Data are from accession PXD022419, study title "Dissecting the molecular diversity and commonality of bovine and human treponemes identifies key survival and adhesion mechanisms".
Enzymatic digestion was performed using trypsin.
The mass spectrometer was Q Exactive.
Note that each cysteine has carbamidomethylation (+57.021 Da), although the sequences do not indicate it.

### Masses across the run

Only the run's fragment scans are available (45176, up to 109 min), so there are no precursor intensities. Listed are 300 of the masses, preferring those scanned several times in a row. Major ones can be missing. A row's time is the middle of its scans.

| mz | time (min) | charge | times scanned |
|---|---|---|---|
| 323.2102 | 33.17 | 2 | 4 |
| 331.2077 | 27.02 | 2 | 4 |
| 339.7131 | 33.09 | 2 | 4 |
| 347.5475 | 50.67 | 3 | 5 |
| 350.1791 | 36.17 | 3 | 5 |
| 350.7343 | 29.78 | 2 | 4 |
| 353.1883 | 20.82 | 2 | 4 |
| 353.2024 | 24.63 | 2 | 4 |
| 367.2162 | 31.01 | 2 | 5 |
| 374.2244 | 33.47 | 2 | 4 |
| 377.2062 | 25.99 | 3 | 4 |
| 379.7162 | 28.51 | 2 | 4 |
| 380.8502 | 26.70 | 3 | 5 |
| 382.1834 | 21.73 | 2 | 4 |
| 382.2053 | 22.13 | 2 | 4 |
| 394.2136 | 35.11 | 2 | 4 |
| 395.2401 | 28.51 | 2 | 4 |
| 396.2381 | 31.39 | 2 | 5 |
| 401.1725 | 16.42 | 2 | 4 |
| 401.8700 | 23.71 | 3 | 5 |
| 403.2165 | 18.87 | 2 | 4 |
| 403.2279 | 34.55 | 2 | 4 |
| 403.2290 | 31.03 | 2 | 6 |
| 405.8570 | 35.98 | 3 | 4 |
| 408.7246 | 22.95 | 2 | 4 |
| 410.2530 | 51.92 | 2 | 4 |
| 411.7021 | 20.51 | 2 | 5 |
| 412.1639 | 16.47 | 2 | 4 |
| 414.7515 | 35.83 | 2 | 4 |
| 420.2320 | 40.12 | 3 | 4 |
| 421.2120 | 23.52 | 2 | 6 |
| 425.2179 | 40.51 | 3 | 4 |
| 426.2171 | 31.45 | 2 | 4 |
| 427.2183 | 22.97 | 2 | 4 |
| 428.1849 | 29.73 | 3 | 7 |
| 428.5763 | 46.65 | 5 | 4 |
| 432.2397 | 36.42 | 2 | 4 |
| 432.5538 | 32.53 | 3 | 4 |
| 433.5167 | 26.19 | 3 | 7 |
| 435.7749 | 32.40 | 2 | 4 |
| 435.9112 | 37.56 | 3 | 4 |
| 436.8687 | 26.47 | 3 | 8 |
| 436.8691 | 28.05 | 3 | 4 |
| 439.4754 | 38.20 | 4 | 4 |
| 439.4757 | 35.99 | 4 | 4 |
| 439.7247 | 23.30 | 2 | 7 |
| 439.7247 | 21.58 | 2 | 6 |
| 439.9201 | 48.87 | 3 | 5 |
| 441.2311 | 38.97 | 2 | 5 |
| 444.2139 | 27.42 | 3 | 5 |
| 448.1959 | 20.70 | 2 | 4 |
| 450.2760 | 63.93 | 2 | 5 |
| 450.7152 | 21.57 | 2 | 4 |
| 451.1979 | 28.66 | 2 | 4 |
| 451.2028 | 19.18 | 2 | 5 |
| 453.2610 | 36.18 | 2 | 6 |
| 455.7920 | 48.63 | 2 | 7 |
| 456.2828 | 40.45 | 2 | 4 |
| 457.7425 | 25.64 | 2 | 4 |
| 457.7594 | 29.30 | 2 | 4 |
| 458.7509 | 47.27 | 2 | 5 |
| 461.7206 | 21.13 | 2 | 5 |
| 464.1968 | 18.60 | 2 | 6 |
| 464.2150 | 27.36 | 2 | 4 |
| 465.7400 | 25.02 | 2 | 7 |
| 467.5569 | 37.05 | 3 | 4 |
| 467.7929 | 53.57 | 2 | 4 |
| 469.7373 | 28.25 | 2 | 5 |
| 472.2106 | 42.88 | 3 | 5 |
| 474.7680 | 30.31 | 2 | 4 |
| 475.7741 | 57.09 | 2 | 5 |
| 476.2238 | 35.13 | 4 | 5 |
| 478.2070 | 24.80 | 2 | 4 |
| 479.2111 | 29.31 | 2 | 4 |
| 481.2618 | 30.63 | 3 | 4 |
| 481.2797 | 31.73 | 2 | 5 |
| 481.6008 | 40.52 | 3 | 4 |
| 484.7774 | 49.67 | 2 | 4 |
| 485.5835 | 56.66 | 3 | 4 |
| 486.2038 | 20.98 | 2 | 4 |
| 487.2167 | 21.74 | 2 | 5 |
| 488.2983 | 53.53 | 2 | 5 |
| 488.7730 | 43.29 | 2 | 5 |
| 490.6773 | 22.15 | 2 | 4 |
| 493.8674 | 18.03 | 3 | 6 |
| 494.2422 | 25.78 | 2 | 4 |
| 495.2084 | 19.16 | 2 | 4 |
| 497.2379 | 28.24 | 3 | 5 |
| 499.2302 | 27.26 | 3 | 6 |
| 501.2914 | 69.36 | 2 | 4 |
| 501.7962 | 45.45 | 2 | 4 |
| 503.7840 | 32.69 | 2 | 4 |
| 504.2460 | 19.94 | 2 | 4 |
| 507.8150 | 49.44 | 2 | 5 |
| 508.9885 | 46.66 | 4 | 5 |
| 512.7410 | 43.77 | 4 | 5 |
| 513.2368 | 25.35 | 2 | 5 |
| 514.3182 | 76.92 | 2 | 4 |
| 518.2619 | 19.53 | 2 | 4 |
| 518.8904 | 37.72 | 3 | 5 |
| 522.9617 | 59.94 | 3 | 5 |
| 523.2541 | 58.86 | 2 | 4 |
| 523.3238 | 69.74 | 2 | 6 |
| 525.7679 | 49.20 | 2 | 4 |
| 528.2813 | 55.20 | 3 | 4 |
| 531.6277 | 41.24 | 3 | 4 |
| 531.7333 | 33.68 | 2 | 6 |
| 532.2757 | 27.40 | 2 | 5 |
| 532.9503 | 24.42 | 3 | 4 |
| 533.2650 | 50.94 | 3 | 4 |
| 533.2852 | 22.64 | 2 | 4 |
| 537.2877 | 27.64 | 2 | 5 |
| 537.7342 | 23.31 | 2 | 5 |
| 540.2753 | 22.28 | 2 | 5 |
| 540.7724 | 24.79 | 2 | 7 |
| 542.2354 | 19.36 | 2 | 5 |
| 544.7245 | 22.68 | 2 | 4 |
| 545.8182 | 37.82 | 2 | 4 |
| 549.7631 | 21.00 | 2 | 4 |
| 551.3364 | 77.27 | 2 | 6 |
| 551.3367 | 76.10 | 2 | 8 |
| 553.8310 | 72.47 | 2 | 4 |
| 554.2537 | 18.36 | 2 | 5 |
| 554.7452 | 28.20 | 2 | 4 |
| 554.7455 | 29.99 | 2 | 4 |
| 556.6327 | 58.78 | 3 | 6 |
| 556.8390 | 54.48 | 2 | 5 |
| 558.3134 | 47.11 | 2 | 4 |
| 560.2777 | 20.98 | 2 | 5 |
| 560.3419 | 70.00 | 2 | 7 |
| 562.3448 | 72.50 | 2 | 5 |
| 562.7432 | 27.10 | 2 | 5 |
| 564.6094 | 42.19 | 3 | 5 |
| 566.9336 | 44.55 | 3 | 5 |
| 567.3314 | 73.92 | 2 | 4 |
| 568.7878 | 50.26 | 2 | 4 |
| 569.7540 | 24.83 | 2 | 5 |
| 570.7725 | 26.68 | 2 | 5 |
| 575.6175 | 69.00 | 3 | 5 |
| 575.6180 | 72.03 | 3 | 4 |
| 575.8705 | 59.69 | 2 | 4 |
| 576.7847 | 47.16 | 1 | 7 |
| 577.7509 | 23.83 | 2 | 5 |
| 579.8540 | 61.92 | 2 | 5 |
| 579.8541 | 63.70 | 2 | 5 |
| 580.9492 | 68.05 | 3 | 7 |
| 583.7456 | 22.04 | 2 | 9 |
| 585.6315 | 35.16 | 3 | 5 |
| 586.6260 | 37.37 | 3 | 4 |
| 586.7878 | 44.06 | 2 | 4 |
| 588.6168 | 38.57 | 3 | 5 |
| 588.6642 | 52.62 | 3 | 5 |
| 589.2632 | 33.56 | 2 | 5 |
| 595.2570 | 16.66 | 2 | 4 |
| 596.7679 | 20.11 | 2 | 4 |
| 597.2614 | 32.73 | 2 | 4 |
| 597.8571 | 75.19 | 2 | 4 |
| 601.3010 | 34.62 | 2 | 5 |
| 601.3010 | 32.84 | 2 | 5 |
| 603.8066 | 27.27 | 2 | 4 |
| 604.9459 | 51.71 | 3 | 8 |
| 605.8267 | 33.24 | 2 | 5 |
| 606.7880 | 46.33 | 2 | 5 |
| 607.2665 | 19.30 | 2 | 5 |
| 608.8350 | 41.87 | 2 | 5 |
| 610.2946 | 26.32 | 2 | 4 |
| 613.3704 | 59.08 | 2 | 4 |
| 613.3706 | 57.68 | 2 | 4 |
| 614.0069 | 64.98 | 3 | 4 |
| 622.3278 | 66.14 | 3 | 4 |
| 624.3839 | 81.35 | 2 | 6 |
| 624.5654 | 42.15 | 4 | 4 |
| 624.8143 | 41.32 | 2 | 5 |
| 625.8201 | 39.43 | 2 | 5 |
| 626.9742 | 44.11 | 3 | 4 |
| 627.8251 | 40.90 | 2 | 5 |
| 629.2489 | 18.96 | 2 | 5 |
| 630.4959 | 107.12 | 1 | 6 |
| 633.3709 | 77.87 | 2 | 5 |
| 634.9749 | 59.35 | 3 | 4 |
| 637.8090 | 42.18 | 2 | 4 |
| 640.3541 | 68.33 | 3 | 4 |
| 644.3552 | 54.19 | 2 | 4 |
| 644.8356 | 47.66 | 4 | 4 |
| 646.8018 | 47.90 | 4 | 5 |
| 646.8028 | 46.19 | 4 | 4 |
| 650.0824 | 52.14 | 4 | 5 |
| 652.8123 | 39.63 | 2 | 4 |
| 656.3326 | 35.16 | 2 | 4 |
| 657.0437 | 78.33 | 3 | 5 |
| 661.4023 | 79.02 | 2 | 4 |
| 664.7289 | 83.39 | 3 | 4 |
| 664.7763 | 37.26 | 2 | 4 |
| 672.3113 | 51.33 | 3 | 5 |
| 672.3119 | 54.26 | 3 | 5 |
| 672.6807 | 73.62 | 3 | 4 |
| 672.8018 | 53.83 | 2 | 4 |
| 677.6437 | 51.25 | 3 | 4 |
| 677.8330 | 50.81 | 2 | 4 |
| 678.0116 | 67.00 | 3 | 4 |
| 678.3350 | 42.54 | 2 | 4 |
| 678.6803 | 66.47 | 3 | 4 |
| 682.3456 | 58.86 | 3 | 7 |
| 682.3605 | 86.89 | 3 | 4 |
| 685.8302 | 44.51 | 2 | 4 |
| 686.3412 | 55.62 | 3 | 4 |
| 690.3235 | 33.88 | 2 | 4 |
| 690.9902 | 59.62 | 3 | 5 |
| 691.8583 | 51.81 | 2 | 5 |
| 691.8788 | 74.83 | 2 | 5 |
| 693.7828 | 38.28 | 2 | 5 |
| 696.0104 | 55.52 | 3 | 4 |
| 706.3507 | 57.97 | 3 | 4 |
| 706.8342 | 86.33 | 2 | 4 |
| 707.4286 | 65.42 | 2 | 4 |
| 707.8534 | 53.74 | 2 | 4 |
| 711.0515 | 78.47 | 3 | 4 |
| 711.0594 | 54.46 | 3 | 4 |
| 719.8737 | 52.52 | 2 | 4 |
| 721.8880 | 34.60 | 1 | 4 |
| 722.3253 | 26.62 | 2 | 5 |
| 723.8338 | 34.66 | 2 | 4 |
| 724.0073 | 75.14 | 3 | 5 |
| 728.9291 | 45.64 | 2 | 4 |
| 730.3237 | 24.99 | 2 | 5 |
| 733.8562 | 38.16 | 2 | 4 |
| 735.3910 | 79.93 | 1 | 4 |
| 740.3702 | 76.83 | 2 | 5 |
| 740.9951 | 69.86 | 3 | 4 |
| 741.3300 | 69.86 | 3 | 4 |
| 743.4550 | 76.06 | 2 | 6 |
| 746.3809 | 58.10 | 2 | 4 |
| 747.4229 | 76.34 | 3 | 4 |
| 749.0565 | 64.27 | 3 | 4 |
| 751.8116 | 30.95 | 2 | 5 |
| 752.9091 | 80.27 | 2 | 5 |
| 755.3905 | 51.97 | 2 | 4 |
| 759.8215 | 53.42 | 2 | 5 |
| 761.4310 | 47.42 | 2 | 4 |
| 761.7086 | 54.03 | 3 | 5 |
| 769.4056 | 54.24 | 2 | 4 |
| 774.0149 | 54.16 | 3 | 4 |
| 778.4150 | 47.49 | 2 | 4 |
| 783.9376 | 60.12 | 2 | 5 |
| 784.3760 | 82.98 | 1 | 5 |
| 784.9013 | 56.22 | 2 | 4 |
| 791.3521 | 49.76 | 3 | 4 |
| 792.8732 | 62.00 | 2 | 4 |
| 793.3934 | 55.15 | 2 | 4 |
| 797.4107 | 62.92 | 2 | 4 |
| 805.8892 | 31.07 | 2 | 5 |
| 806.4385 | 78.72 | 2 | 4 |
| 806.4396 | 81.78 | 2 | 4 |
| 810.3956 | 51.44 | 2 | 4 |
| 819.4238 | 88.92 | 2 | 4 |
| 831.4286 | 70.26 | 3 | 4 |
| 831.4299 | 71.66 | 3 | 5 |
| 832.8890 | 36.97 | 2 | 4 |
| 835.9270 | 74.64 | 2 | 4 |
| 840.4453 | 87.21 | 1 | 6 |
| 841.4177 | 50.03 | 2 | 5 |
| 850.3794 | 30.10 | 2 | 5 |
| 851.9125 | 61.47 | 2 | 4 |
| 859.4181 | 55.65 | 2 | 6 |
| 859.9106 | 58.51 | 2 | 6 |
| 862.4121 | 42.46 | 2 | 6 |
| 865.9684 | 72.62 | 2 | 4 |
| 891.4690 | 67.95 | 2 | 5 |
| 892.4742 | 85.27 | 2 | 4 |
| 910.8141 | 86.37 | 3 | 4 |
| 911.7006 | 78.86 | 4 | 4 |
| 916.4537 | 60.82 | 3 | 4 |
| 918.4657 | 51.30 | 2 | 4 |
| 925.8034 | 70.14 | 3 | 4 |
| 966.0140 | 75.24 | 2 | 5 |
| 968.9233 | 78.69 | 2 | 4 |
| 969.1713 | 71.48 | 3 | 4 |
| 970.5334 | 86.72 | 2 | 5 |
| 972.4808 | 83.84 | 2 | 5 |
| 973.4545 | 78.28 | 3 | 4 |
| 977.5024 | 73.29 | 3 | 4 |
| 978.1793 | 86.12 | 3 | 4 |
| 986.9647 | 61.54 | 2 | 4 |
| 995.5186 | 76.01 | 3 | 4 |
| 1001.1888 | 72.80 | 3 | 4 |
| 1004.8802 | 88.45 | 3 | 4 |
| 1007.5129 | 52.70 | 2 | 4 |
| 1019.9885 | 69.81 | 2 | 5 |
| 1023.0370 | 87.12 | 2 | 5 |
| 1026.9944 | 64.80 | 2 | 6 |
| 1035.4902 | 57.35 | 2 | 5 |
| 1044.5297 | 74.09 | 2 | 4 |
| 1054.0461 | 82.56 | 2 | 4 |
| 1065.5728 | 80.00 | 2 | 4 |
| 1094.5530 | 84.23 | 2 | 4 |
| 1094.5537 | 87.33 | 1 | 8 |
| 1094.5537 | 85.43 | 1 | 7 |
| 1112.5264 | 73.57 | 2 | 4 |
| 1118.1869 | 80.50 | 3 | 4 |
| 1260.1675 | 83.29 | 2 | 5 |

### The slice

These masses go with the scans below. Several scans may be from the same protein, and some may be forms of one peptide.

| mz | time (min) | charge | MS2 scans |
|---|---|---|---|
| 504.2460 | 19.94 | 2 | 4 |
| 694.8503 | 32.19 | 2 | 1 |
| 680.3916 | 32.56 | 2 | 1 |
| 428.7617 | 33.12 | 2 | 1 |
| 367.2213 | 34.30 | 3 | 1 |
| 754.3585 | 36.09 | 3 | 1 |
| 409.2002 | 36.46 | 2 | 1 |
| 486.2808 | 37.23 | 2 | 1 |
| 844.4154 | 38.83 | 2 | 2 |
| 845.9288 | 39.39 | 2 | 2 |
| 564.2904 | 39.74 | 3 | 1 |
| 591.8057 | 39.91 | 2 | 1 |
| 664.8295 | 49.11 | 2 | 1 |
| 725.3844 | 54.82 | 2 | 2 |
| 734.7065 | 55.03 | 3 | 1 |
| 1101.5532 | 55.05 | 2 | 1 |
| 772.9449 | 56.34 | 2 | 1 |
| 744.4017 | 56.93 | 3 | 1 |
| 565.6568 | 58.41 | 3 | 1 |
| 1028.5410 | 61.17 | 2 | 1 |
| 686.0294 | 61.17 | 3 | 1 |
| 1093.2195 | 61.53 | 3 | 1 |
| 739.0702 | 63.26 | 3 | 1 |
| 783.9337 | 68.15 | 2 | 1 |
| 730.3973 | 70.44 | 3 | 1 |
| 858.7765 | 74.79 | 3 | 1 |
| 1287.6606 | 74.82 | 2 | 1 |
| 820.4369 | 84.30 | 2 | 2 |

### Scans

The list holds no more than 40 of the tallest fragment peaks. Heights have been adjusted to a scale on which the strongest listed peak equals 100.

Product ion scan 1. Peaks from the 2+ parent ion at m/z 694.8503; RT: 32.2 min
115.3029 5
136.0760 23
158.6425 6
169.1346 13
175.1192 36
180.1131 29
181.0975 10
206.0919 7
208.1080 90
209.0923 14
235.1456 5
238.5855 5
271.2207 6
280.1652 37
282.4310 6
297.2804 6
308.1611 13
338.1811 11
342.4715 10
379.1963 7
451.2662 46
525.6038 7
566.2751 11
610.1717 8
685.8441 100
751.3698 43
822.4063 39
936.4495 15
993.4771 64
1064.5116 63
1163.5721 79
Assigned peaks:
y1: 175.1192
y2: 338.1811
y3: 451.2662
y6: 751.3698
y7: 822.4063
y8: 936.4495
y9: 993.4771
y10: 1064.5116
y11: 1163.5721
b2-H2O: 208.1080
b2-NH3: 209.0923
b3-NH3: 308.1611
b4-NH3: 379.1963
p-H2O 2+: 685.8441
imm(Y): 136.0760
Peptide call: QPVAGNAANDLYR (0.99)
From: Membrane protein insertase YidC (yidC, S6A9A8, Treponema pedis)

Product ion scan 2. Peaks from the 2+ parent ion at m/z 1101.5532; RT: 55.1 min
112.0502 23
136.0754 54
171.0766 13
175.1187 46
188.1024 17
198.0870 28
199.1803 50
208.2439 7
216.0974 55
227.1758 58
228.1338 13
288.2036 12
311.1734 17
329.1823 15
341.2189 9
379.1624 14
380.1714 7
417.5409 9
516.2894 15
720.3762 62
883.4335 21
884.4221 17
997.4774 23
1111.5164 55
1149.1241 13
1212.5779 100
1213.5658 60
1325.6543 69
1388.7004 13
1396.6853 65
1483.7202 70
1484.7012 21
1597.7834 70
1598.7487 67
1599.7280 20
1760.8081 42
Assigned peaks:
y1: 175.1187
y2: 288.2036
y4: 516.2894
y6: 720.3762
y7: 883.4335
y8: 997.4774
y9: 1111.5164
y10: 1212.5779
y11: 1325.6543
y12: 1396.6853
y13: 1483.7202
y14: 1597.7834
y15: 1760.8081
b2: 227.1758
b3: 341.2189
a2: 199.1803
int(NT-CO): 188.1024
int(NT-H2O): 198.0870
int(NT): 216.0974
int(LN): 228.1338
int(LNT): 329.1823
int(NTY): 379.1624
imm(Y): 136.0754
Peptide call: LLNTYNSALTNNYGFNNLR (0.99)
From: Membrane protein insertase YidC (yidC, S6A9A8, Treponema pedis)

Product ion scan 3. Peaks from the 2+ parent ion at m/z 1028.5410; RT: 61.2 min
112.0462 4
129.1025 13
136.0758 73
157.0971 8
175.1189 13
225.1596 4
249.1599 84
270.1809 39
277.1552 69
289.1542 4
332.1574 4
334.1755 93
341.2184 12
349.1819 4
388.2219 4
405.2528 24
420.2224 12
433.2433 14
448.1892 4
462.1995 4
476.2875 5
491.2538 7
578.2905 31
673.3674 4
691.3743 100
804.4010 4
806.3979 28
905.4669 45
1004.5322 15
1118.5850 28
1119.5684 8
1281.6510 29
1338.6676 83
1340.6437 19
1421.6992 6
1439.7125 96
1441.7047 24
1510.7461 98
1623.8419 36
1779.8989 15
Assigned peaks:
y1: 175.1189
y3: 349.1819
y4: 420.2224
y5: 491.2538
y6: 578.2905
y7: 691.3743
y8: 806.3979
y9: 905.4669
y10: 1004.5322
y11: 1118.5850
y12: 1281.6510
y13: 1338.6676
y14: 1439.7125
y15: 1510.7461
y16: 1623.8419
y18: 1779.8989
b2: 277.1552
b3: 334.1755
b4: 433.2433
y3-NH3: 332.1574
y7-H2O: 673.3674
y14-H2O: 1421.6992
a2: 249.1599
a4: 405.2528
int(GV-CO): 129.1025
int(GV): 157.0971
int(IGV): 270.1809
int(GVLA): 341.2184
imm(Y): 136.0758
Peptide call: YIGVLATGYNVVDISAASSR (0.99)
From: Glycerate dehydrogenase (hprA, S5ZVB5, Treponema pedis)

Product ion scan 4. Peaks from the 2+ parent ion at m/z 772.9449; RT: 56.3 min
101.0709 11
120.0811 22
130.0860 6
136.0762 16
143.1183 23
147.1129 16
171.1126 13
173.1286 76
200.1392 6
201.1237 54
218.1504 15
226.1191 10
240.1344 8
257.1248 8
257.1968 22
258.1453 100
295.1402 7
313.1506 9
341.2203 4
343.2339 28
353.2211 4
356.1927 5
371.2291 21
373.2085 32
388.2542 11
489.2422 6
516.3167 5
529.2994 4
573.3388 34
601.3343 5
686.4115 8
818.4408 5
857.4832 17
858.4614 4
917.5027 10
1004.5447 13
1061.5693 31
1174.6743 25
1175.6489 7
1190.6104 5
Assigned peaks:
y1: 147.1129
y2: 218.1504
y4: 388.2542
y5: 516.3167
y6: 573.3388
y7: 686.4115
y9: 857.4832
y10: 1004.5447
y11: 1061.5693
y12: 1174.6743
b2: 201.1237
b3: 258.1453
b4: 371.2291
y1-NH3: 130.0860
y2-H2O: 200.1392
b3-H2O: 240.1344
b4-H2O: 353.2211
a2: 173.1286
a4: 343.2339
int(GI-CO): 143.1183
int(GI): 171.1126
int(GQA): 257.1248
int(GIIG): 341.2203
int(GQAV): 356.1927
imm(Q): 101.0709
imm(F): 120.0811
Peptide call: TVGIIGFGNIGQAVAK (0.99)
From: Glycerate dehydrogenase (hprA, S5ZVB5, Treponema pedis)

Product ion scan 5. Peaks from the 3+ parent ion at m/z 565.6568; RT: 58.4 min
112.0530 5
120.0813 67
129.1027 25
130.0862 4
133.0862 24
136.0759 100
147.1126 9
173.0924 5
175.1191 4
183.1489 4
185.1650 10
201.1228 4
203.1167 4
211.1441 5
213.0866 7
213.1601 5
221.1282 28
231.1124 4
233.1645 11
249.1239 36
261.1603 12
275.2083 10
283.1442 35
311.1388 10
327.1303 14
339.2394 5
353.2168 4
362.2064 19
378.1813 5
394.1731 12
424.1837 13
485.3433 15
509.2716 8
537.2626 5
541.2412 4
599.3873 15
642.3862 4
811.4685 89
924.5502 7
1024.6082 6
Assigned peaks:
y1: 147.1126
y2: 275.2083
y4: 485.3433
y5: 599.3873
y7: 811.4685
y8: 924.5502
y11 2+: 642.3862
b2: 311.1388
y1-H2O: 129.1027
y1-NH3: 130.0862
b3-H2O: 394.1731
b4-H2O: 541.2412
a2: 283.1442
int(IP-CO): 183.1489
int(IV-CO): 185.1650
int(IP): 211.1441
int(PD): 213.0866
int(IV): 213.1601
int(FT-CO): 221.1282
int(FT-H2O): 231.1124
int(FI-CO): 233.1645
int(FT): 249.1239
int(FI): 261.1603
int(PDN): 327.1303
int(PIK): 339.2394
int(TFI): 362.2064
int(PDNP): 424.1837
int(FTFI): 509.2716
int(PDNPI): 537.2626
imm(F): 120.0813
imm(Y): 136.0759
Peptide call: YFTFIVIPDNPIKK (0.99)
From: Membrane protein insertase YidC (yidC, S6A9A8, Treponema pedis)

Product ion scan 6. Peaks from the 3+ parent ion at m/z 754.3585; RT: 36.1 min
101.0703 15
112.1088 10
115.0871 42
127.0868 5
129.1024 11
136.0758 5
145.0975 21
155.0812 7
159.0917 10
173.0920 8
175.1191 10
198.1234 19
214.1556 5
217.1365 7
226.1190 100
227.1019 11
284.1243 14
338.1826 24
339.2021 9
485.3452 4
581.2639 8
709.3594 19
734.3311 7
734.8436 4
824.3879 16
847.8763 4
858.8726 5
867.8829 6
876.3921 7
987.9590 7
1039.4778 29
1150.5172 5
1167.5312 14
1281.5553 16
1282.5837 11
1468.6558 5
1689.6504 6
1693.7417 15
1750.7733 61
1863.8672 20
Assigned peaks:
y1: 175.1191
y2: 338.1826
y4: 581.2639
y5: 709.3594
y6: 824.3879
y8: 1039.4778
y9: 1167.5312
y11 2+: 734.3311
y13: 1693.7417
y14: 1750.7733
y15: 1863.8672
b2: 173.0920
y9-NH3: 1150.5172
y16-NH3 2+: 987.9590
b2-H2O: 155.0812
a2: 145.0975
int(PQ-CO): 198.1234
int(PQ): 226.1190
int(PE): 227.1019
int(GPE): 284.1243
int(PQI): 339.2021
imm(Q): 101.0703
imm(Y): 136.0758
imm(W): 159.0917
Peptide call: TAPQIGPEWNQSQDKNEYR (0.99)
From: Membrane protein insertase YidC (yidC, S6A9A8, Treponema pedis)

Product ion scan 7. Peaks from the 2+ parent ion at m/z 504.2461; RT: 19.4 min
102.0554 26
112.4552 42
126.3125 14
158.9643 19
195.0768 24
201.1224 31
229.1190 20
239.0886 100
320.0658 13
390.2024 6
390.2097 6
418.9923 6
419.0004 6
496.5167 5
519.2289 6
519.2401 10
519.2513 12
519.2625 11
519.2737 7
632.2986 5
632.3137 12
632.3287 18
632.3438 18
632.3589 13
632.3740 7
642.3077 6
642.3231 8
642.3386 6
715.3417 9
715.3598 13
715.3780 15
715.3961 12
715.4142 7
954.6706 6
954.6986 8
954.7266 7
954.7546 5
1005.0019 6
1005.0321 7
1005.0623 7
Assigned peaks:
y3: 390.2097
y4: 519.2513
y5: 632.3287
b2: 229.1190
y6-CH4SO: 715.3780
a2: 201.1224
imm(E): 102.0554
Peptide call: VEM[+15.9949]IENTR (0.99)
From: Membrane protein insertase YidC (yidC, S6A9A8, Treponema pedis)

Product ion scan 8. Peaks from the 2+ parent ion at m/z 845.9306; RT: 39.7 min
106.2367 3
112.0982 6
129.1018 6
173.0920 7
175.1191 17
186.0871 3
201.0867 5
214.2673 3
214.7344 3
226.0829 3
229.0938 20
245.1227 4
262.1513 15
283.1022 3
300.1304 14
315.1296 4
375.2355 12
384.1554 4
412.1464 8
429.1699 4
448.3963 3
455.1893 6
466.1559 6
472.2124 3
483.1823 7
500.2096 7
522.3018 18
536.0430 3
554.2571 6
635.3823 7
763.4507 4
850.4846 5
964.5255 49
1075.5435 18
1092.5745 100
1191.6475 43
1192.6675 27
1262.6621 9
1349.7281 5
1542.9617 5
Assigned peaks:
y1: 175.1191
y2: 262.1513
y3: 375.2355
y4: 522.3018
y5: 635.3823
y6: 763.4507
y7: 850.4846
y8: 964.5255
y9: 1092.5745
y10: 1191.6475
b2: 201.0867
b3: 315.1296
b4: 429.1699
b5: 500.2096
y2-NH3: 245.1227
y9-NH3: 1075.5435
b4-NH3: 412.1464
b5-NH3: 483.1823
a2: 173.0920
a5: 472.2124
int(NA): 186.0871
int(NN): 229.0938
int(NNA): 300.1304
Peptide call: AENNAVQNSQIFISR (0.99)
From: Membrane protein insertase YidC (yidC, S6A9A8, Treponema pedis)

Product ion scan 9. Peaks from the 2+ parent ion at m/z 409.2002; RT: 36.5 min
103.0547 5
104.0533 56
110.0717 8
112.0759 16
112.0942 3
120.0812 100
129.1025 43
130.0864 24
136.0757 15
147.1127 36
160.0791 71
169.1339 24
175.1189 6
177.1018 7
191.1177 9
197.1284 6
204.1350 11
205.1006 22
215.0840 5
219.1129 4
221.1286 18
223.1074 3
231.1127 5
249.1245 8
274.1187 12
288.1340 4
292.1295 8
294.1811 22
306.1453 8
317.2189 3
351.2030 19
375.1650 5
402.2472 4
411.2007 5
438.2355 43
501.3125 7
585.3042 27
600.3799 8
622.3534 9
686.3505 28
Assigned peaks:
y1: 147.1127
y2: 294.1811
y3: 351.2030
y4: 438.2355
y5: 585.3042
y6: 686.3505
y1-H2O: 129.1025
y1-NH3: 130.0864
b2-H2O: 215.0840
a2: 205.1006
int(TF-CO): 221.1286
int(TF-H2O): 231.1127
int(TF): 249.1245
int(FSG-H2O): 274.1187
int(FSG): 292.1295
imm(M): 104.0533
imm(F): 120.0812
Peptide call: MTFSGFK (0.99)
From: Membrane protein insertase YidC (yidC, S6A9A8, Treponema pedis)

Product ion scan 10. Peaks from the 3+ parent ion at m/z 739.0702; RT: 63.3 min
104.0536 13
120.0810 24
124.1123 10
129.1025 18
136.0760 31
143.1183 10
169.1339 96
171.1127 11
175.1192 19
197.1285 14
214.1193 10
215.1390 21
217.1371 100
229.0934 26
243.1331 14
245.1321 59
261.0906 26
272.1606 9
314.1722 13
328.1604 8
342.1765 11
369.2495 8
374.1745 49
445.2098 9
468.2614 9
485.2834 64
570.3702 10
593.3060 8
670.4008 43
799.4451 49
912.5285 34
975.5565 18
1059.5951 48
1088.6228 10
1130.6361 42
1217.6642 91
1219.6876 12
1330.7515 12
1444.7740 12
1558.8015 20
Assigned peaks:
y1: 175.1192
y4: 485.2834
y6: 670.4008
y7: 799.4451
y8: 912.5285
y9: 1059.5951
y10: 1130.6361
y11: 1217.6642
y12: 1330.7515
b2: 245.1321
b3: 374.1745
y4-NH3: 468.2614
a2: 217.1371
int(AV-CO): 143.1183
int(PV-CO): 169.1339
int(AV): 171.1127
int(PV): 197.1285
int(VN): 214.1193
int(EI-CO): 215.1390
int(NN): 229.0934
int(EI): 243.1331
int(ME): 261.0906
int(LSA): 272.1606
int(EIA): 314.1722
int(VNN): 328.1604
int(NNL): 342.1765
int(MEIA): 445.2098
imm(M): 104.0536
imm(F): 120.0810
Peptide call: LMEIAVNNLSAFIEGKPVNR (0.99)
From: Glycerate dehydrogenase (hprA, S5ZVB5, Treponema pedis)

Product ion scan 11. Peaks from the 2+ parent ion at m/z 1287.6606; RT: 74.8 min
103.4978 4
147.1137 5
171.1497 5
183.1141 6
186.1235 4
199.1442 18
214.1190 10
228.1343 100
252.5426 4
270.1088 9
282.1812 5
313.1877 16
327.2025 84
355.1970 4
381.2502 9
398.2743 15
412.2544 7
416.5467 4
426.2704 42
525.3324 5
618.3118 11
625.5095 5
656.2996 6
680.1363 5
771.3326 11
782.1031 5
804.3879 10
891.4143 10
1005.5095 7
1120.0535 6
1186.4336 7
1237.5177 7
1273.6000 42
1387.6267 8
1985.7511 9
Assigned peaks:
y1: 147.1137
y5: 618.3118
y6: 804.3879
y7: 891.4143
y11: 1273.6000
y12: 1387.6267
b2: 228.1343
b3: 327.2025
b4: 426.2704
b5: 525.3324
a4: 398.2743
int(VV-CO): 171.1497
int(NV-CO): 186.1235
int(VV): 199.1442
int(NV): 214.1190
int(PGD): 270.1088
int(NVV): 313.1877
int(NVVV): 412.2544
int(PGDLSW): 656.2996
Peptide call: LNVVVLDGYTLNPGDLSWDNLEK (0.90)
From: Glycerate dehydrogenase (hprA, S5ZVB5, Treponema pedis)

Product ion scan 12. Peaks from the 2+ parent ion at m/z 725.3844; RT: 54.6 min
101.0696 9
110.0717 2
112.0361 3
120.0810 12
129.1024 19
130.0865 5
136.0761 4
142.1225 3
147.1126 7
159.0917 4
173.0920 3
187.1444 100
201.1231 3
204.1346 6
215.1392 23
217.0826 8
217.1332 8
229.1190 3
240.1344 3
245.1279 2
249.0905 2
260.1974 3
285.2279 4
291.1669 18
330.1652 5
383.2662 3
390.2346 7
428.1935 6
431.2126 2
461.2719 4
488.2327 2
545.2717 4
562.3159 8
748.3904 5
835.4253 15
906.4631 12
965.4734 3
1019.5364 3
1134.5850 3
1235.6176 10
Assigned peaks:
y1: 147.1126
y2: 204.1346
y3: 291.1669
y4: 390.2346
y5: 461.2719
y6: 562.3159
y7: 748.3904
y8: 835.4253
y9: 906.4631
y10: 1019.5364
y11: 1134.5850
y12: 1235.6176
b2: 215.1392
b4: 431.2126
y1-H2O: 129.1024
y1-NH3: 130.0865
a2: 187.1444
int(TA): 173.0920
int(DL-CO): 201.1231
int(TD): 217.0826
int(DL): 229.1190
int(ITD): 330.1652
imm(W): 159.0917
Peptide call: TITDLASWTAVSGK (0.99)
From: Membrane protein insertase YidC (yidC, S6A9A8, Treponema pedis)

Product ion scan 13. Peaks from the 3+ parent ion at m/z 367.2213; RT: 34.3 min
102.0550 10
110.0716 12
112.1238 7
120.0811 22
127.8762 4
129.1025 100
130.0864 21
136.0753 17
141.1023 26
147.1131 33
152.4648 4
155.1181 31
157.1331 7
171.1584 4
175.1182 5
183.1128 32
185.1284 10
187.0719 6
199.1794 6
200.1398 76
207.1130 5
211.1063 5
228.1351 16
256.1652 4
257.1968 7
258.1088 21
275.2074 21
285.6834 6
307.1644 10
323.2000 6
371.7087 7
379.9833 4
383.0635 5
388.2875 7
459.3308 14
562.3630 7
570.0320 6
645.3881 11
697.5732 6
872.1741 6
Assigned peaks:
y1: 147.1131
y2: 275.2074
y3: 388.2875
y4: 459.3308
y6: 645.3881
y6 2+: 323.2000
b2: 228.1351
y1-H2O: 129.1025
y1-NH3: 130.0864
y2-H2O: 257.1968
y5-H2O 2+: 285.6834
y7-NH3 2+: 371.7087
b2-NH3: 211.1063
a2: 200.1398
int(GEA): 258.1088
imm(E): 102.0550
Peptide call: NILNGEALKK (0.99)
From: Glycerate dehydrogenase (hprA, S5ZVB5, Treponema pedis)

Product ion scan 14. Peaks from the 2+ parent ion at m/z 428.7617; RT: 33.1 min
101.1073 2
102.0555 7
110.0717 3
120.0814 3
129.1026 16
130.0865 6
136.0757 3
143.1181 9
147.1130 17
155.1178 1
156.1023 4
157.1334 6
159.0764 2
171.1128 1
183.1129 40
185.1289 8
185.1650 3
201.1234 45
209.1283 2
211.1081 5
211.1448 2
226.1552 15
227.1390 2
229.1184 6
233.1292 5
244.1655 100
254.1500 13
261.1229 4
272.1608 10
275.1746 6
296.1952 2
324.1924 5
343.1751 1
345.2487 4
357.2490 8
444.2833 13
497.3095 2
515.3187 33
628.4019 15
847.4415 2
Assigned peaks:
y1: 147.1130
y2: 244.1655
y3: 357.2490
y4: 444.2833
y5: 515.3187
y6: 628.4019
b2: 229.1184
y1-H2O: 129.1026
y1-NH3: 130.0865
y2-H2O: 226.1552
y2-NH3: 227.1390
y5-H2O: 497.3095
b2-H2O: 211.1081
b3-H2O: 324.1924
a1: 102.0555
a2: 201.1234
int(IA-CO): 157.1334
int(AS): 159.0764
int(IA): 185.1289
int(LP): 211.1448
int(IAS-H2O): 254.1500
int(IAS): 272.1608
imm(K): 101.1073
Peptide call: EVIASLPK (0.99)
From: Glycerate dehydrogenase (hprA, S5ZVB5, Treponema pedis)

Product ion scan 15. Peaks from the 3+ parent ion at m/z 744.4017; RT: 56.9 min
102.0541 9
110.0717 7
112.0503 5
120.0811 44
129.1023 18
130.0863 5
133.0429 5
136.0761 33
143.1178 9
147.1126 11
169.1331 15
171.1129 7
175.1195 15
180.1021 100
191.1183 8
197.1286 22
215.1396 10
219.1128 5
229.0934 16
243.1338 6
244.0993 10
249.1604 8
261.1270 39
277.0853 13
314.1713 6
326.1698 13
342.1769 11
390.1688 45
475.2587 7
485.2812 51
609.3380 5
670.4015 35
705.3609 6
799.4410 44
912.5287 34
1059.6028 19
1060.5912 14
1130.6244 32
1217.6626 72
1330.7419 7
Compared with scan 10, the neutral mass is about 15.99 Da heavier. Shared peaks include scan 10's y4, y6, y7, y8, y9, y10, y11 and y12. Moved by the same mass: scan 10's b2 to 261.1270, b3 to 390.1688.
Assigned peaks:
y1: 175.1195
y4: 485.2812
y6: 670.4015
y7: 799.4410
y8: 912.5287
y9: 1059.6028
y10: 1130.6244
y11: 1217.6626
y11 2+: 609.3380
y12: 1330.7419
b2: 261.1270
b3: 390.1688
b2-CH4SO: 197.1286
b3-CH4SO: 326.1698
int(AV-CO): 143.1178
int(AV): 171.1129
int(AF-CO): 191.1183
int(EI-CO): 215.1396
int(AF): 219.1128
int(NN): 229.0934
int(EI): 243.1338
int(M[+15.9949]E): 277.0853
int(EIA): 314.1713
int(NNL): 342.1769
imm(E): 102.0541
imm(F): 120.0811
Peptide call: LM[+15.9949]EIAVNNLSAFIEGKPVNR (0.99)
From: Glycerate dehydrogenase (hprA, S5ZVB5, Treponema pedis)

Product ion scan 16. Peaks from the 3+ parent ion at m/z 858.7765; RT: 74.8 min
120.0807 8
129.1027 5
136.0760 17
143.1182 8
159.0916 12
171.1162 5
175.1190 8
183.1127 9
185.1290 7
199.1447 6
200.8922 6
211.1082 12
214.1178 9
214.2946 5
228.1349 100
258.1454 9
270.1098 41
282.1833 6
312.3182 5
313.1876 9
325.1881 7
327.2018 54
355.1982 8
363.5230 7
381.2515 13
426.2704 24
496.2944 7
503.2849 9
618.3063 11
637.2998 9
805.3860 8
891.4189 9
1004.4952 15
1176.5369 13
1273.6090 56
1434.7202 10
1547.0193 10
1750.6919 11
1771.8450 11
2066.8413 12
The same neutral mass as scan 11, in a different charge state and at about the same time. Recurring here: that scan's b2, b3, b4, y5, y7 and y11.
Assigned peaks:
y4: 503.2849
y5: 618.3063
y7: 891.4189
y8: 1004.4952
y10: 1176.5369
y11: 1273.6090
y11 2+: 637.2998
b2: 228.1349
b3: 327.2018
b4: 426.2704
y1-H2O: 129.1027
y2-H2O: 258.1454
b2-NH3: 211.1082
int(VV): 199.1447
int(NV): 214.1178
int(PGD): 270.1098
int(NVV): 313.1876
int(LNP): 325.1881
imm(Y): 136.0760
imm(W): 159.0916
Peptide call: LNVVVLDGYTLNPGDLSWDNLEK (0.90)
From: Glycerate dehydrogenase (hprA, S5ZVB5, Treponema pedis)

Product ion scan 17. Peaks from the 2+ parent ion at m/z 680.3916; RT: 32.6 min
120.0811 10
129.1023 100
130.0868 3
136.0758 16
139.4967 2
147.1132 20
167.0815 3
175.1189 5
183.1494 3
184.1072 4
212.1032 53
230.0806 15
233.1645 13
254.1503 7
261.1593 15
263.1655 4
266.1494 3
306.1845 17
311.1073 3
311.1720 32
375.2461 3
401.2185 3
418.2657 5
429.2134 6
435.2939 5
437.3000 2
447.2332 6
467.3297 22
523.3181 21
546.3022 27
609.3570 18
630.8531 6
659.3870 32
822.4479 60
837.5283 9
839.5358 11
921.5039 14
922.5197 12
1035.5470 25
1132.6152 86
Assigned peaks:
y1: 175.1189
y4: 447.2332
y5: 546.3022
y6: 659.3870
y7: 822.4479
y8: 921.5039
y9: 1035.5470
y10: 1132.6152
y11 2+: 630.8531
y4-H2O: 429.2134
int(PN-CO): 184.1072
int(PN): 212.1032
int(PNV): 311.1720
imm(Y): 136.0758
Peptide call: VKPNVYIVNTGR (0.99)
From: Glycerate dehydrogenase (hprA, S5ZVB5, Treponema pedis)

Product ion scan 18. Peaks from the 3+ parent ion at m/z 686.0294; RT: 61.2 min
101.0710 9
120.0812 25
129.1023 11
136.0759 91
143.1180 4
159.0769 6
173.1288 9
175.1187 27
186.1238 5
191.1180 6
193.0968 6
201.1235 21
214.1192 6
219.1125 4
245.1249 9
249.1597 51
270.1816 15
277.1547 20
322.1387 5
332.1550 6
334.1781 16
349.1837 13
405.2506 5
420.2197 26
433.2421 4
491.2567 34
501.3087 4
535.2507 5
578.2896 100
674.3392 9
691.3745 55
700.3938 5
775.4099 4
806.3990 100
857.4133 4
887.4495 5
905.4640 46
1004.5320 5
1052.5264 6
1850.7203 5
Same neutral mass as scan 3, in a different charge state and at about the same time. Recurring here: that scan's y3, y4, y5, y6, y7, y8, y9 and y10.
Assigned peaks:
y1: 175.1187
y3: 349.1837
y4: 420.2197
y5: 491.2567
y6: 578.2896
y7: 691.3745
y8: 806.3990
y9: 905.4640
y10: 1004.5320
b2: 277.1547
b3: 334.1781
b4: 433.2421
b10: 1052.5264
y2-NH3: 245.1249
y3-NH3: 332.1550
y7-NH3: 674.3392
y9-H2O: 887.4495
b7-H2O: 700.3938
a2: 249.1597
a4: 405.2506
int(TG): 159.0769
int(IS-CO): 173.1288
int(NV-CO): 186.1238
int(IS): 201.1235
int(NV): 214.1192
int(IGV): 270.1816
int(TGY): 322.1387
imm(Y): 136.0759
Peptide call: YIGVLATGYNVVDISAASSR (0.99)
From: Glycerate dehydrogenase (hprA, S5ZVB5, Treponema pedis)

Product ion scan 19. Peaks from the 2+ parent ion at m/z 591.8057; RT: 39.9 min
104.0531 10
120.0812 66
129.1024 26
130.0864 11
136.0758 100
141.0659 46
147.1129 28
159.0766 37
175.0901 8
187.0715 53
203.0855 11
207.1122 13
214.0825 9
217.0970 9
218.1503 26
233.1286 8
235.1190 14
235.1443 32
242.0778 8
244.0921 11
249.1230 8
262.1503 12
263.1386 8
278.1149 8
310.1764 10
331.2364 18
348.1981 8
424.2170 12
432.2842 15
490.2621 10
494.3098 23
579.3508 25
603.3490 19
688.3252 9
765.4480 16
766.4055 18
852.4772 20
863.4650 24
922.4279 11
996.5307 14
Assigned peaks:
y1: 147.1129
y2: 218.1503
y3: 331.2364
y4: 432.2842
y5: 579.3508
y7: 765.4480
y8: 852.4772
y10: 996.5307
b2: 187.0715
b3: 244.0921
y1-H2O: 129.1024
y1-NH3: 130.0864
y10-NH3 2+: 490.2621
a2: 159.0766
int(FT): 249.1230
imm(F): 120.0812
Peptide call: ADGSSSVFTLAK (0.99)
From: Membrane protein insertase YidC (yidC, S6A9A8, Treponema pedis)

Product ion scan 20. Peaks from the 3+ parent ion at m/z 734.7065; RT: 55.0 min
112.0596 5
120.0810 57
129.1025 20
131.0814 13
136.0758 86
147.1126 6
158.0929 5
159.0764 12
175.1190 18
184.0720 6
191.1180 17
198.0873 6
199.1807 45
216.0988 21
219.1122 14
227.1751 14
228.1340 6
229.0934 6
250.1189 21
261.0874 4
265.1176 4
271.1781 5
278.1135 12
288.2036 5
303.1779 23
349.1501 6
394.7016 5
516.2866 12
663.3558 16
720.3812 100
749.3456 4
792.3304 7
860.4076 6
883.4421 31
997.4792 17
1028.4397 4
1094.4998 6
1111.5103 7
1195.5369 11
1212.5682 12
The same neutral mass as scan 2, in a different charge state and at about the same time. Shared peaks include that scan's y1, y2, y4, y6, y7, y8, y9 and y10.
Assigned peaks:
y1: 175.1190
y2: 288.2036
y4: 516.2866
y5: 663.3558
y6: 720.3812
y7: 883.4421
y8: 997.4792
y9: 1111.5103
y10: 1212.5682
b2: 227.1751
y1-NH3: 158.0929
y2-NH3: 271.1781
y9-NH3: 1094.4998
y10-NH3: 1195.5369
b8-NH3: 860.4076
a2: 199.1807
int(SA-CO): 131.0814
int(SA): 159.0764
int(NT-H2O): 198.0873
int(NT): 216.0988
int(LN): 228.1340
int(NN): 229.0934
int(YN-CO): 250.1189
int(TY): 265.1176
int(YN): 278.1135
imm(F): 120.0810
imm(Y): 136.0758
Peptide call: LLNTYNSALTNNYGFNNLR (0.99)
From: Membrane protein insertase YidC (yidC, S6A9A8, Treponema pedis)

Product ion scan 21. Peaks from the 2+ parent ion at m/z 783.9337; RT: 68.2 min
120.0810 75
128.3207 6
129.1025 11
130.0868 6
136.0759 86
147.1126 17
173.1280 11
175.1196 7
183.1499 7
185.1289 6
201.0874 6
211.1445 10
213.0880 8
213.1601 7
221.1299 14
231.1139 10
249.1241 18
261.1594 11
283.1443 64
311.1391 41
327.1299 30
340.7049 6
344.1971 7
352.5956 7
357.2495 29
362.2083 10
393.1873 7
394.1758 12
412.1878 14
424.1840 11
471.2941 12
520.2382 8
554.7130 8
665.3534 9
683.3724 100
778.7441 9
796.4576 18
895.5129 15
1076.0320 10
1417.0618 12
Compared with scan 5, this peptide measures about 128.10 Da lighter. Recurring here: scan 5's b2 and y1. Shifted by that mass: scan 5's y4 to 357.2495 (y3 here), y5 to 471.2941 (y4 here), y7 to 683.3724 (y6 here), y8 to 796.4576 (y7 here).
Assigned peaks:
y1: 147.1126
y3: 357.2495
y4: 471.2941
y6: 683.3724
y7: 796.4576
b2: 311.1391
b3: 412.1878
y1-H2O: 129.1025
y1-NH3: 130.0868
b3-H2O: 394.1758
a2: 283.1443
int(IP-CO): 183.1499
int(IP): 211.1445
int(PD): 213.0880
int(IV): 213.1601
int(FT-CO): 221.1299
int(FT-H2O): 231.1139
int(FT): 249.1241
int(FI): 261.1594
int(PDN): 327.1299
int(TFI-H2O): 344.1971
int(TFI): 362.2083
int(PDNP): 424.1840
imm(F): 120.0810
imm(Y): 136.0759
Peptide call: YFTFIVIPDNPIK (0.99)
From: Membrane protein insertase YidC (yidC, S6A9A8, Treponema pedis)

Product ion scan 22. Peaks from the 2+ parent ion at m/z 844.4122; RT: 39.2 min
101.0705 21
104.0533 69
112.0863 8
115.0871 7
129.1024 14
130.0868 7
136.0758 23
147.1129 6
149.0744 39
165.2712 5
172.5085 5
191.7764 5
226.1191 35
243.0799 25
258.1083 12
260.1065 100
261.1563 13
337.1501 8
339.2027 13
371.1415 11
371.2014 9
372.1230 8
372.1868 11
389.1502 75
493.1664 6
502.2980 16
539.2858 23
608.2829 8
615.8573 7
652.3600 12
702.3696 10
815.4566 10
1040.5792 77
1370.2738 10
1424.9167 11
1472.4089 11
Assigned peaks:
y1: 147.1129
y2: 261.1563
y4: 502.2980
y6: 702.3696
y7: 815.4566
y9: 1040.5792
b2: 260.1065
b3: 389.1502
y1-H2O: 129.1024
y1-NH3: 130.0868
y3-H2O: 371.2014
y3-NH3: 372.1868
b2-NH3: 243.0799
b3-H2O: 371.1415
b3-NH3: 372.1230
int(QP): 226.1191
int(QE): 258.1083
int(PQI): 339.2027
int(PQIAE): 539.2858
imm(Q): 101.0705
imm(M): 104.0533
Peptide call: MQEMQPQIAEIQNK (0.99)
From: Membrane protein insertase YidC (yidC, S6A9A8, Treponema pedis)

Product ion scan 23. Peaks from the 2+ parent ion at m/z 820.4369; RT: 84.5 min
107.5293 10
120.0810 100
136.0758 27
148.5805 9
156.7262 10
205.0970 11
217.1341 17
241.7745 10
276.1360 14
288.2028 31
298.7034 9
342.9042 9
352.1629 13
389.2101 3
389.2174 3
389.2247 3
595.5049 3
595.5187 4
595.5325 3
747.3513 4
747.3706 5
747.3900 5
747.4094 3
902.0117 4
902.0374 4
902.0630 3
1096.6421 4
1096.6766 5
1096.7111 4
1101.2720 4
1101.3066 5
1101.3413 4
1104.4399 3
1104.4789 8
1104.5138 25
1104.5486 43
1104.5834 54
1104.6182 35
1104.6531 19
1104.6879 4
Assigned peaks:
y2: 288.2028
y6: 747.3706
y9: 1104.5834
b2: 205.0970
b3: 352.1629
int(GFA): 276.1360
int(GFAL): 389.2174
imm(F): 120.0810
Peptide call: FGFALPFLGWTDLR (0.90)
From: Membrane protein insertase YidC (yidC, S6A9A8, Treponema pedis)

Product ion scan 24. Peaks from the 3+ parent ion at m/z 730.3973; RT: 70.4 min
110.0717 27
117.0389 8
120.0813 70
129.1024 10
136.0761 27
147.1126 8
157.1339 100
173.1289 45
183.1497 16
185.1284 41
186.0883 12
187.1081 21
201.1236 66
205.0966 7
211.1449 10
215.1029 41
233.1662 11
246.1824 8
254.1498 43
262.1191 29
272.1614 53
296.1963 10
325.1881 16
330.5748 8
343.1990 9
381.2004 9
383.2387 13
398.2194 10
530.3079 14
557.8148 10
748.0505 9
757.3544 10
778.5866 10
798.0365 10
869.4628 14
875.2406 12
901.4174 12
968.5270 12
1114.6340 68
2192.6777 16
Assigned peaks:
y1: 147.1126
y2: 246.1824
y3: 383.2387
y4: 530.3079
y9: 1114.6340
y9 2+: 557.8148
b2: 185.1284
b3: 272.1614
y1-H2O: 129.1024
b3-H2O: 254.1498
a2: 157.1339
int(LS-CO): 173.1289
int(PI-CO): 183.1497
int(GGA): 186.0883
int(LS): 201.1236
int(FG): 205.0966
int(PI): 211.1449
int(NF): 262.1191
int(PIN): 325.1881
int(LFH): 398.2194
imm(H): 110.0717
imm(F): 120.0813
Peptide call: ALSLAFGGAESAPINFLFHVK (0.90)
From: Membrane protein insertase YidC (yidC, S6A9A8, Treponema pedis)

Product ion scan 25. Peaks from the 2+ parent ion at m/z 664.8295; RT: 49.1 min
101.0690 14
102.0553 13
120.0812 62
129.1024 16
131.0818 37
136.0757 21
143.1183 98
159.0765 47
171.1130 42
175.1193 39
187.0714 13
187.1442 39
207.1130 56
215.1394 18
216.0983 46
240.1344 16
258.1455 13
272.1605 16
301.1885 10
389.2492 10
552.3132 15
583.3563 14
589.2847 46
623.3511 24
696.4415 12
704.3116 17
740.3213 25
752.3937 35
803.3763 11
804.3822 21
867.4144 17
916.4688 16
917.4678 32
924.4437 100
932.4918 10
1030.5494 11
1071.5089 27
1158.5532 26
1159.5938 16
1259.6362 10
Assigned peaks:
y1: 175.1193
y3: 389.2492
y4: 552.3132
y5: 623.3511
y6: 752.3937
y7: 867.4144
y8: 924.4437
y9: 1071.5089
y10: 1158.5532
b2: 171.1130
b3: 258.1455
b3-H2O: 240.1344
a2: 143.1183
int(TL-CO): 187.1442
int(TL): 215.1394
imm(E): 102.0553
imm(F): 120.0812
imm(Y): 136.0757
Peptide call: GLSFGDEAYTLR (0.99)
From: Membrane protein insertase YidC (yidC, S6A9A8, Treponema pedis)

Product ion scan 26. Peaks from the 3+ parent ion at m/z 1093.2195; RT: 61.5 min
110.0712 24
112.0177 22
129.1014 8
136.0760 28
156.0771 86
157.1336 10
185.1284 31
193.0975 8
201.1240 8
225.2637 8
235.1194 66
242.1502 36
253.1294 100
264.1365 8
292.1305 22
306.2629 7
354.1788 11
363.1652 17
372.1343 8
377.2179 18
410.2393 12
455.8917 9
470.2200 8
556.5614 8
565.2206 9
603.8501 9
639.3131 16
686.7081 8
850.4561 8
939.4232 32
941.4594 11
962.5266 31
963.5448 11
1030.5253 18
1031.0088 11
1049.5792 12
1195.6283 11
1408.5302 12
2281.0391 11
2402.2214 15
Assigned peaks:
y1: 156.0771
y2: 253.1294
y3: 354.1788
y8: 939.4232
y8 2+: 470.2200
b2: 185.1284
b3: 242.1502
y2-H2O: 235.1194
a2: 157.1336
int(LS): 201.1240
int(AGY): 292.1305
int(AGYA): 363.1652
int(PNC): 372.1343
int(PPSK): 410.2393
int(PPSKDN): 639.3131
imm(H): 110.0712
imm(Y): 136.0760
Peptide call: IAGYASDVLSIEPPSKDNPLLSAPNCTITPH (0.60)
From: Glycerate dehydrogenase (hprA, S5ZVB5, Treponema pedis), if the peptide is right

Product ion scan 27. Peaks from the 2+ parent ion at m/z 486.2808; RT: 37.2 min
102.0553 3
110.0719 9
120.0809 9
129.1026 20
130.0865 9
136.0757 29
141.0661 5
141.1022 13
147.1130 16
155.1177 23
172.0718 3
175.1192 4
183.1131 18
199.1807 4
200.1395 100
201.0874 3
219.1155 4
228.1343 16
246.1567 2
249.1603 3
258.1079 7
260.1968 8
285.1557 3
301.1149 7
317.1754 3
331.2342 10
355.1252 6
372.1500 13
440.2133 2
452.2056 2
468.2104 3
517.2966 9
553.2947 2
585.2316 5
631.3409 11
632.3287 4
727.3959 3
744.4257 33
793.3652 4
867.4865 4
Against scan 13, this peptide measures about 128.10 Da lighter. The peaks in common include that scan's b2 and y1. Shifted by that mass: that scan's y3 to 260.1968 (y2 here), y4 to 331.2342 (y3 here), y6 to 517.2966 (y5 here).
Assigned peaks:
y1: 147.1130
y2: 260.1968
y3: 331.2342
y5: 517.2966
y6: 631.3409
y7: 744.4257
b2: 228.1343
y1-H2O: 129.1026
y1-NH3: 130.0865
y7-NH3: 727.3959
a2: 200.1395
int(NG): 172.0718
int(EA): 201.0874
int(GEA): 258.1079
int(LNG): 285.1557
int(NGE): 301.1149
int(NGEA): 372.1500
imm(E): 102.0553
Peptide call: NILNGEALK (0.99)
From: Glycerate dehydrogenase (hprA, S5ZVB5, Treponema pedis)

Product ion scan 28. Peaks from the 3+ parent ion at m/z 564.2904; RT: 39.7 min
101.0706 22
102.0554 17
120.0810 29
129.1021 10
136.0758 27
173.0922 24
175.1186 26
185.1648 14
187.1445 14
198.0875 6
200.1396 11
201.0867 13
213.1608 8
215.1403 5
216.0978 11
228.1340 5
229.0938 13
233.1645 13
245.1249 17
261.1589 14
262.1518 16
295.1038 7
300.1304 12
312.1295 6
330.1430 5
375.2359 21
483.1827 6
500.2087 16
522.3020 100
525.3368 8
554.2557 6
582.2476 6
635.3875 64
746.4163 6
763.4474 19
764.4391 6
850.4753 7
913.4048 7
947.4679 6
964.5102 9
The same neutral mass as scan 8, at another charge and at about the same time. The peaks in common include scan 8's y1, y2, y3, y4, y5, y6, y7 and y8.
Assigned peaks:
y1: 175.1186
y2: 262.1518
y3: 375.2359
y4: 522.3020
y5: 635.3875
y6: 763.4474
y7: 850.4753
y8: 964.5102
b2: 201.0867
b5: 500.2087
y2-NH3: 245.1249
y6-NH3: 746.4163
b5-NH3: 483.1827
b6-NH3: 582.2476
a2: 173.0922
int(SQ-H2O): 198.0875
int(VQ-CO): 200.1396
int(SQ): 216.0978
int(VQ): 228.1340
int(NN): 229.0938
int(IF-CO): 233.1645
int(IF): 261.1589
int(NNA): 300.1304
int(QNS-H2O): 312.1295
int(QNS): 330.1430
imm(Q): 101.0706
imm(E): 102.0554
imm(F): 120.0810
Peptide call: AENNAVQNSQIFISR (0.99)
From: Membrane protein insertase YidC (yidC, S6A9A8, Treponema pedis)

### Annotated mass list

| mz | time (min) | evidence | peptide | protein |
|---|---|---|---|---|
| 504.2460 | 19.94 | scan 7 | VEM[+15.9949]IENTR | yidC |
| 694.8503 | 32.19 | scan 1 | QPVAGNAANDLYR | yidC |
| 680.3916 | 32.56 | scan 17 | VKPNVYIVNTGR | hprA |
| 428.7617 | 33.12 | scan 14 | EVIASLPK | hprA |
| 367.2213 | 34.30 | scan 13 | NILNGEALKK | hprA |
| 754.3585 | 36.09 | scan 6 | TAPQIGPEWNQSQDKNEYR | yidC |
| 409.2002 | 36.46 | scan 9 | MTFSGFK | yidC |
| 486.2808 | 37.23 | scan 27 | NILNGEALK | hprA |
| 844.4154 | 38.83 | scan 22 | MQEMQPQIAEIQNK | yidC |
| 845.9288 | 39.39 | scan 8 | AENNAVQNSQIFISR | yidC |
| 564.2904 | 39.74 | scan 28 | AENNAVQNSQIFISR | yidC |
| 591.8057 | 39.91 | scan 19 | ADGSSSVFTLAK | yidC |
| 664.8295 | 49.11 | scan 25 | GLSFGDEAYTLR | yidC |
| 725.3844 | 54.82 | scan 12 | TITDLASWTAVSGK | yidC |
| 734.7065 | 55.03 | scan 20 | LLNTYNSALTNNYGFNNLR | yidC |
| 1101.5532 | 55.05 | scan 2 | LLNTYNSALTNNYGFNNLR | yidC |
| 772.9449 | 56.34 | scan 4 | TVGIIGFGNIGQAVAK | hprA |
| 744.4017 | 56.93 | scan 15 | LM[+15.9949]EIAVNNLSAFIEGKPVNR | hprA |
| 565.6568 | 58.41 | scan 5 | YFTFIVIPDNPIKK | yidC |
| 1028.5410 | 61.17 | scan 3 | YIGVLATGYNVVDISAASSR | hprA |
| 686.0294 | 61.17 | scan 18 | YIGVLATGYNVVDISAASSR | hprA |
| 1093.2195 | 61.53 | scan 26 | IAGYASDVLSIEPPSKDNPLLSAPNCTITPH (uncertain) | hprA, if the peptide is right |
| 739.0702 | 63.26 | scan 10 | LMEIAVNNLSAFIEGKPVNR | hprA |
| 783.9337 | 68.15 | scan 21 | YFTFIVIPDNPIK | yidC |
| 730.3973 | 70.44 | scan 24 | ALSLAFGGAESAPINFLFHVK | yidC |
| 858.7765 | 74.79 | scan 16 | LNVVVLDGYTLNPGDLSWDNLEK | hprA |
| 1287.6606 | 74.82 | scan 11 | LNVVVLDGYTLNPGDLSWDNLEK | hprA |
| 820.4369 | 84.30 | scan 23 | FGFALPFLGWTDLR | yidC |

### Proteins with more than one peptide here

- Scans 1, 2, 5, 6, 7, 8, 9, 12, 19, 20, 21, 22, 23, 24, 25 and 28: 14 peptides of Membrane protein insertase YidC (yidC, S6A9A8, Treponema pedis). These scans cover residues 111-118, 123-143, 166-177, 202-232, 255-317, 327-345, 406-419 and 491-504 of its 580 residues.
- Scans 3, 4, 10, 11, 13, 14, 15, 16, 17, 18 and 27: 8 peptides of Glycerate dehydrogenase (hprA, S5ZVB5, Treponema pedis). These scans cover residues 5-27, 62-69, 72-91, 153-168, 220-241 and 301-320 of its 325 residues. Scan 26 may belong here too.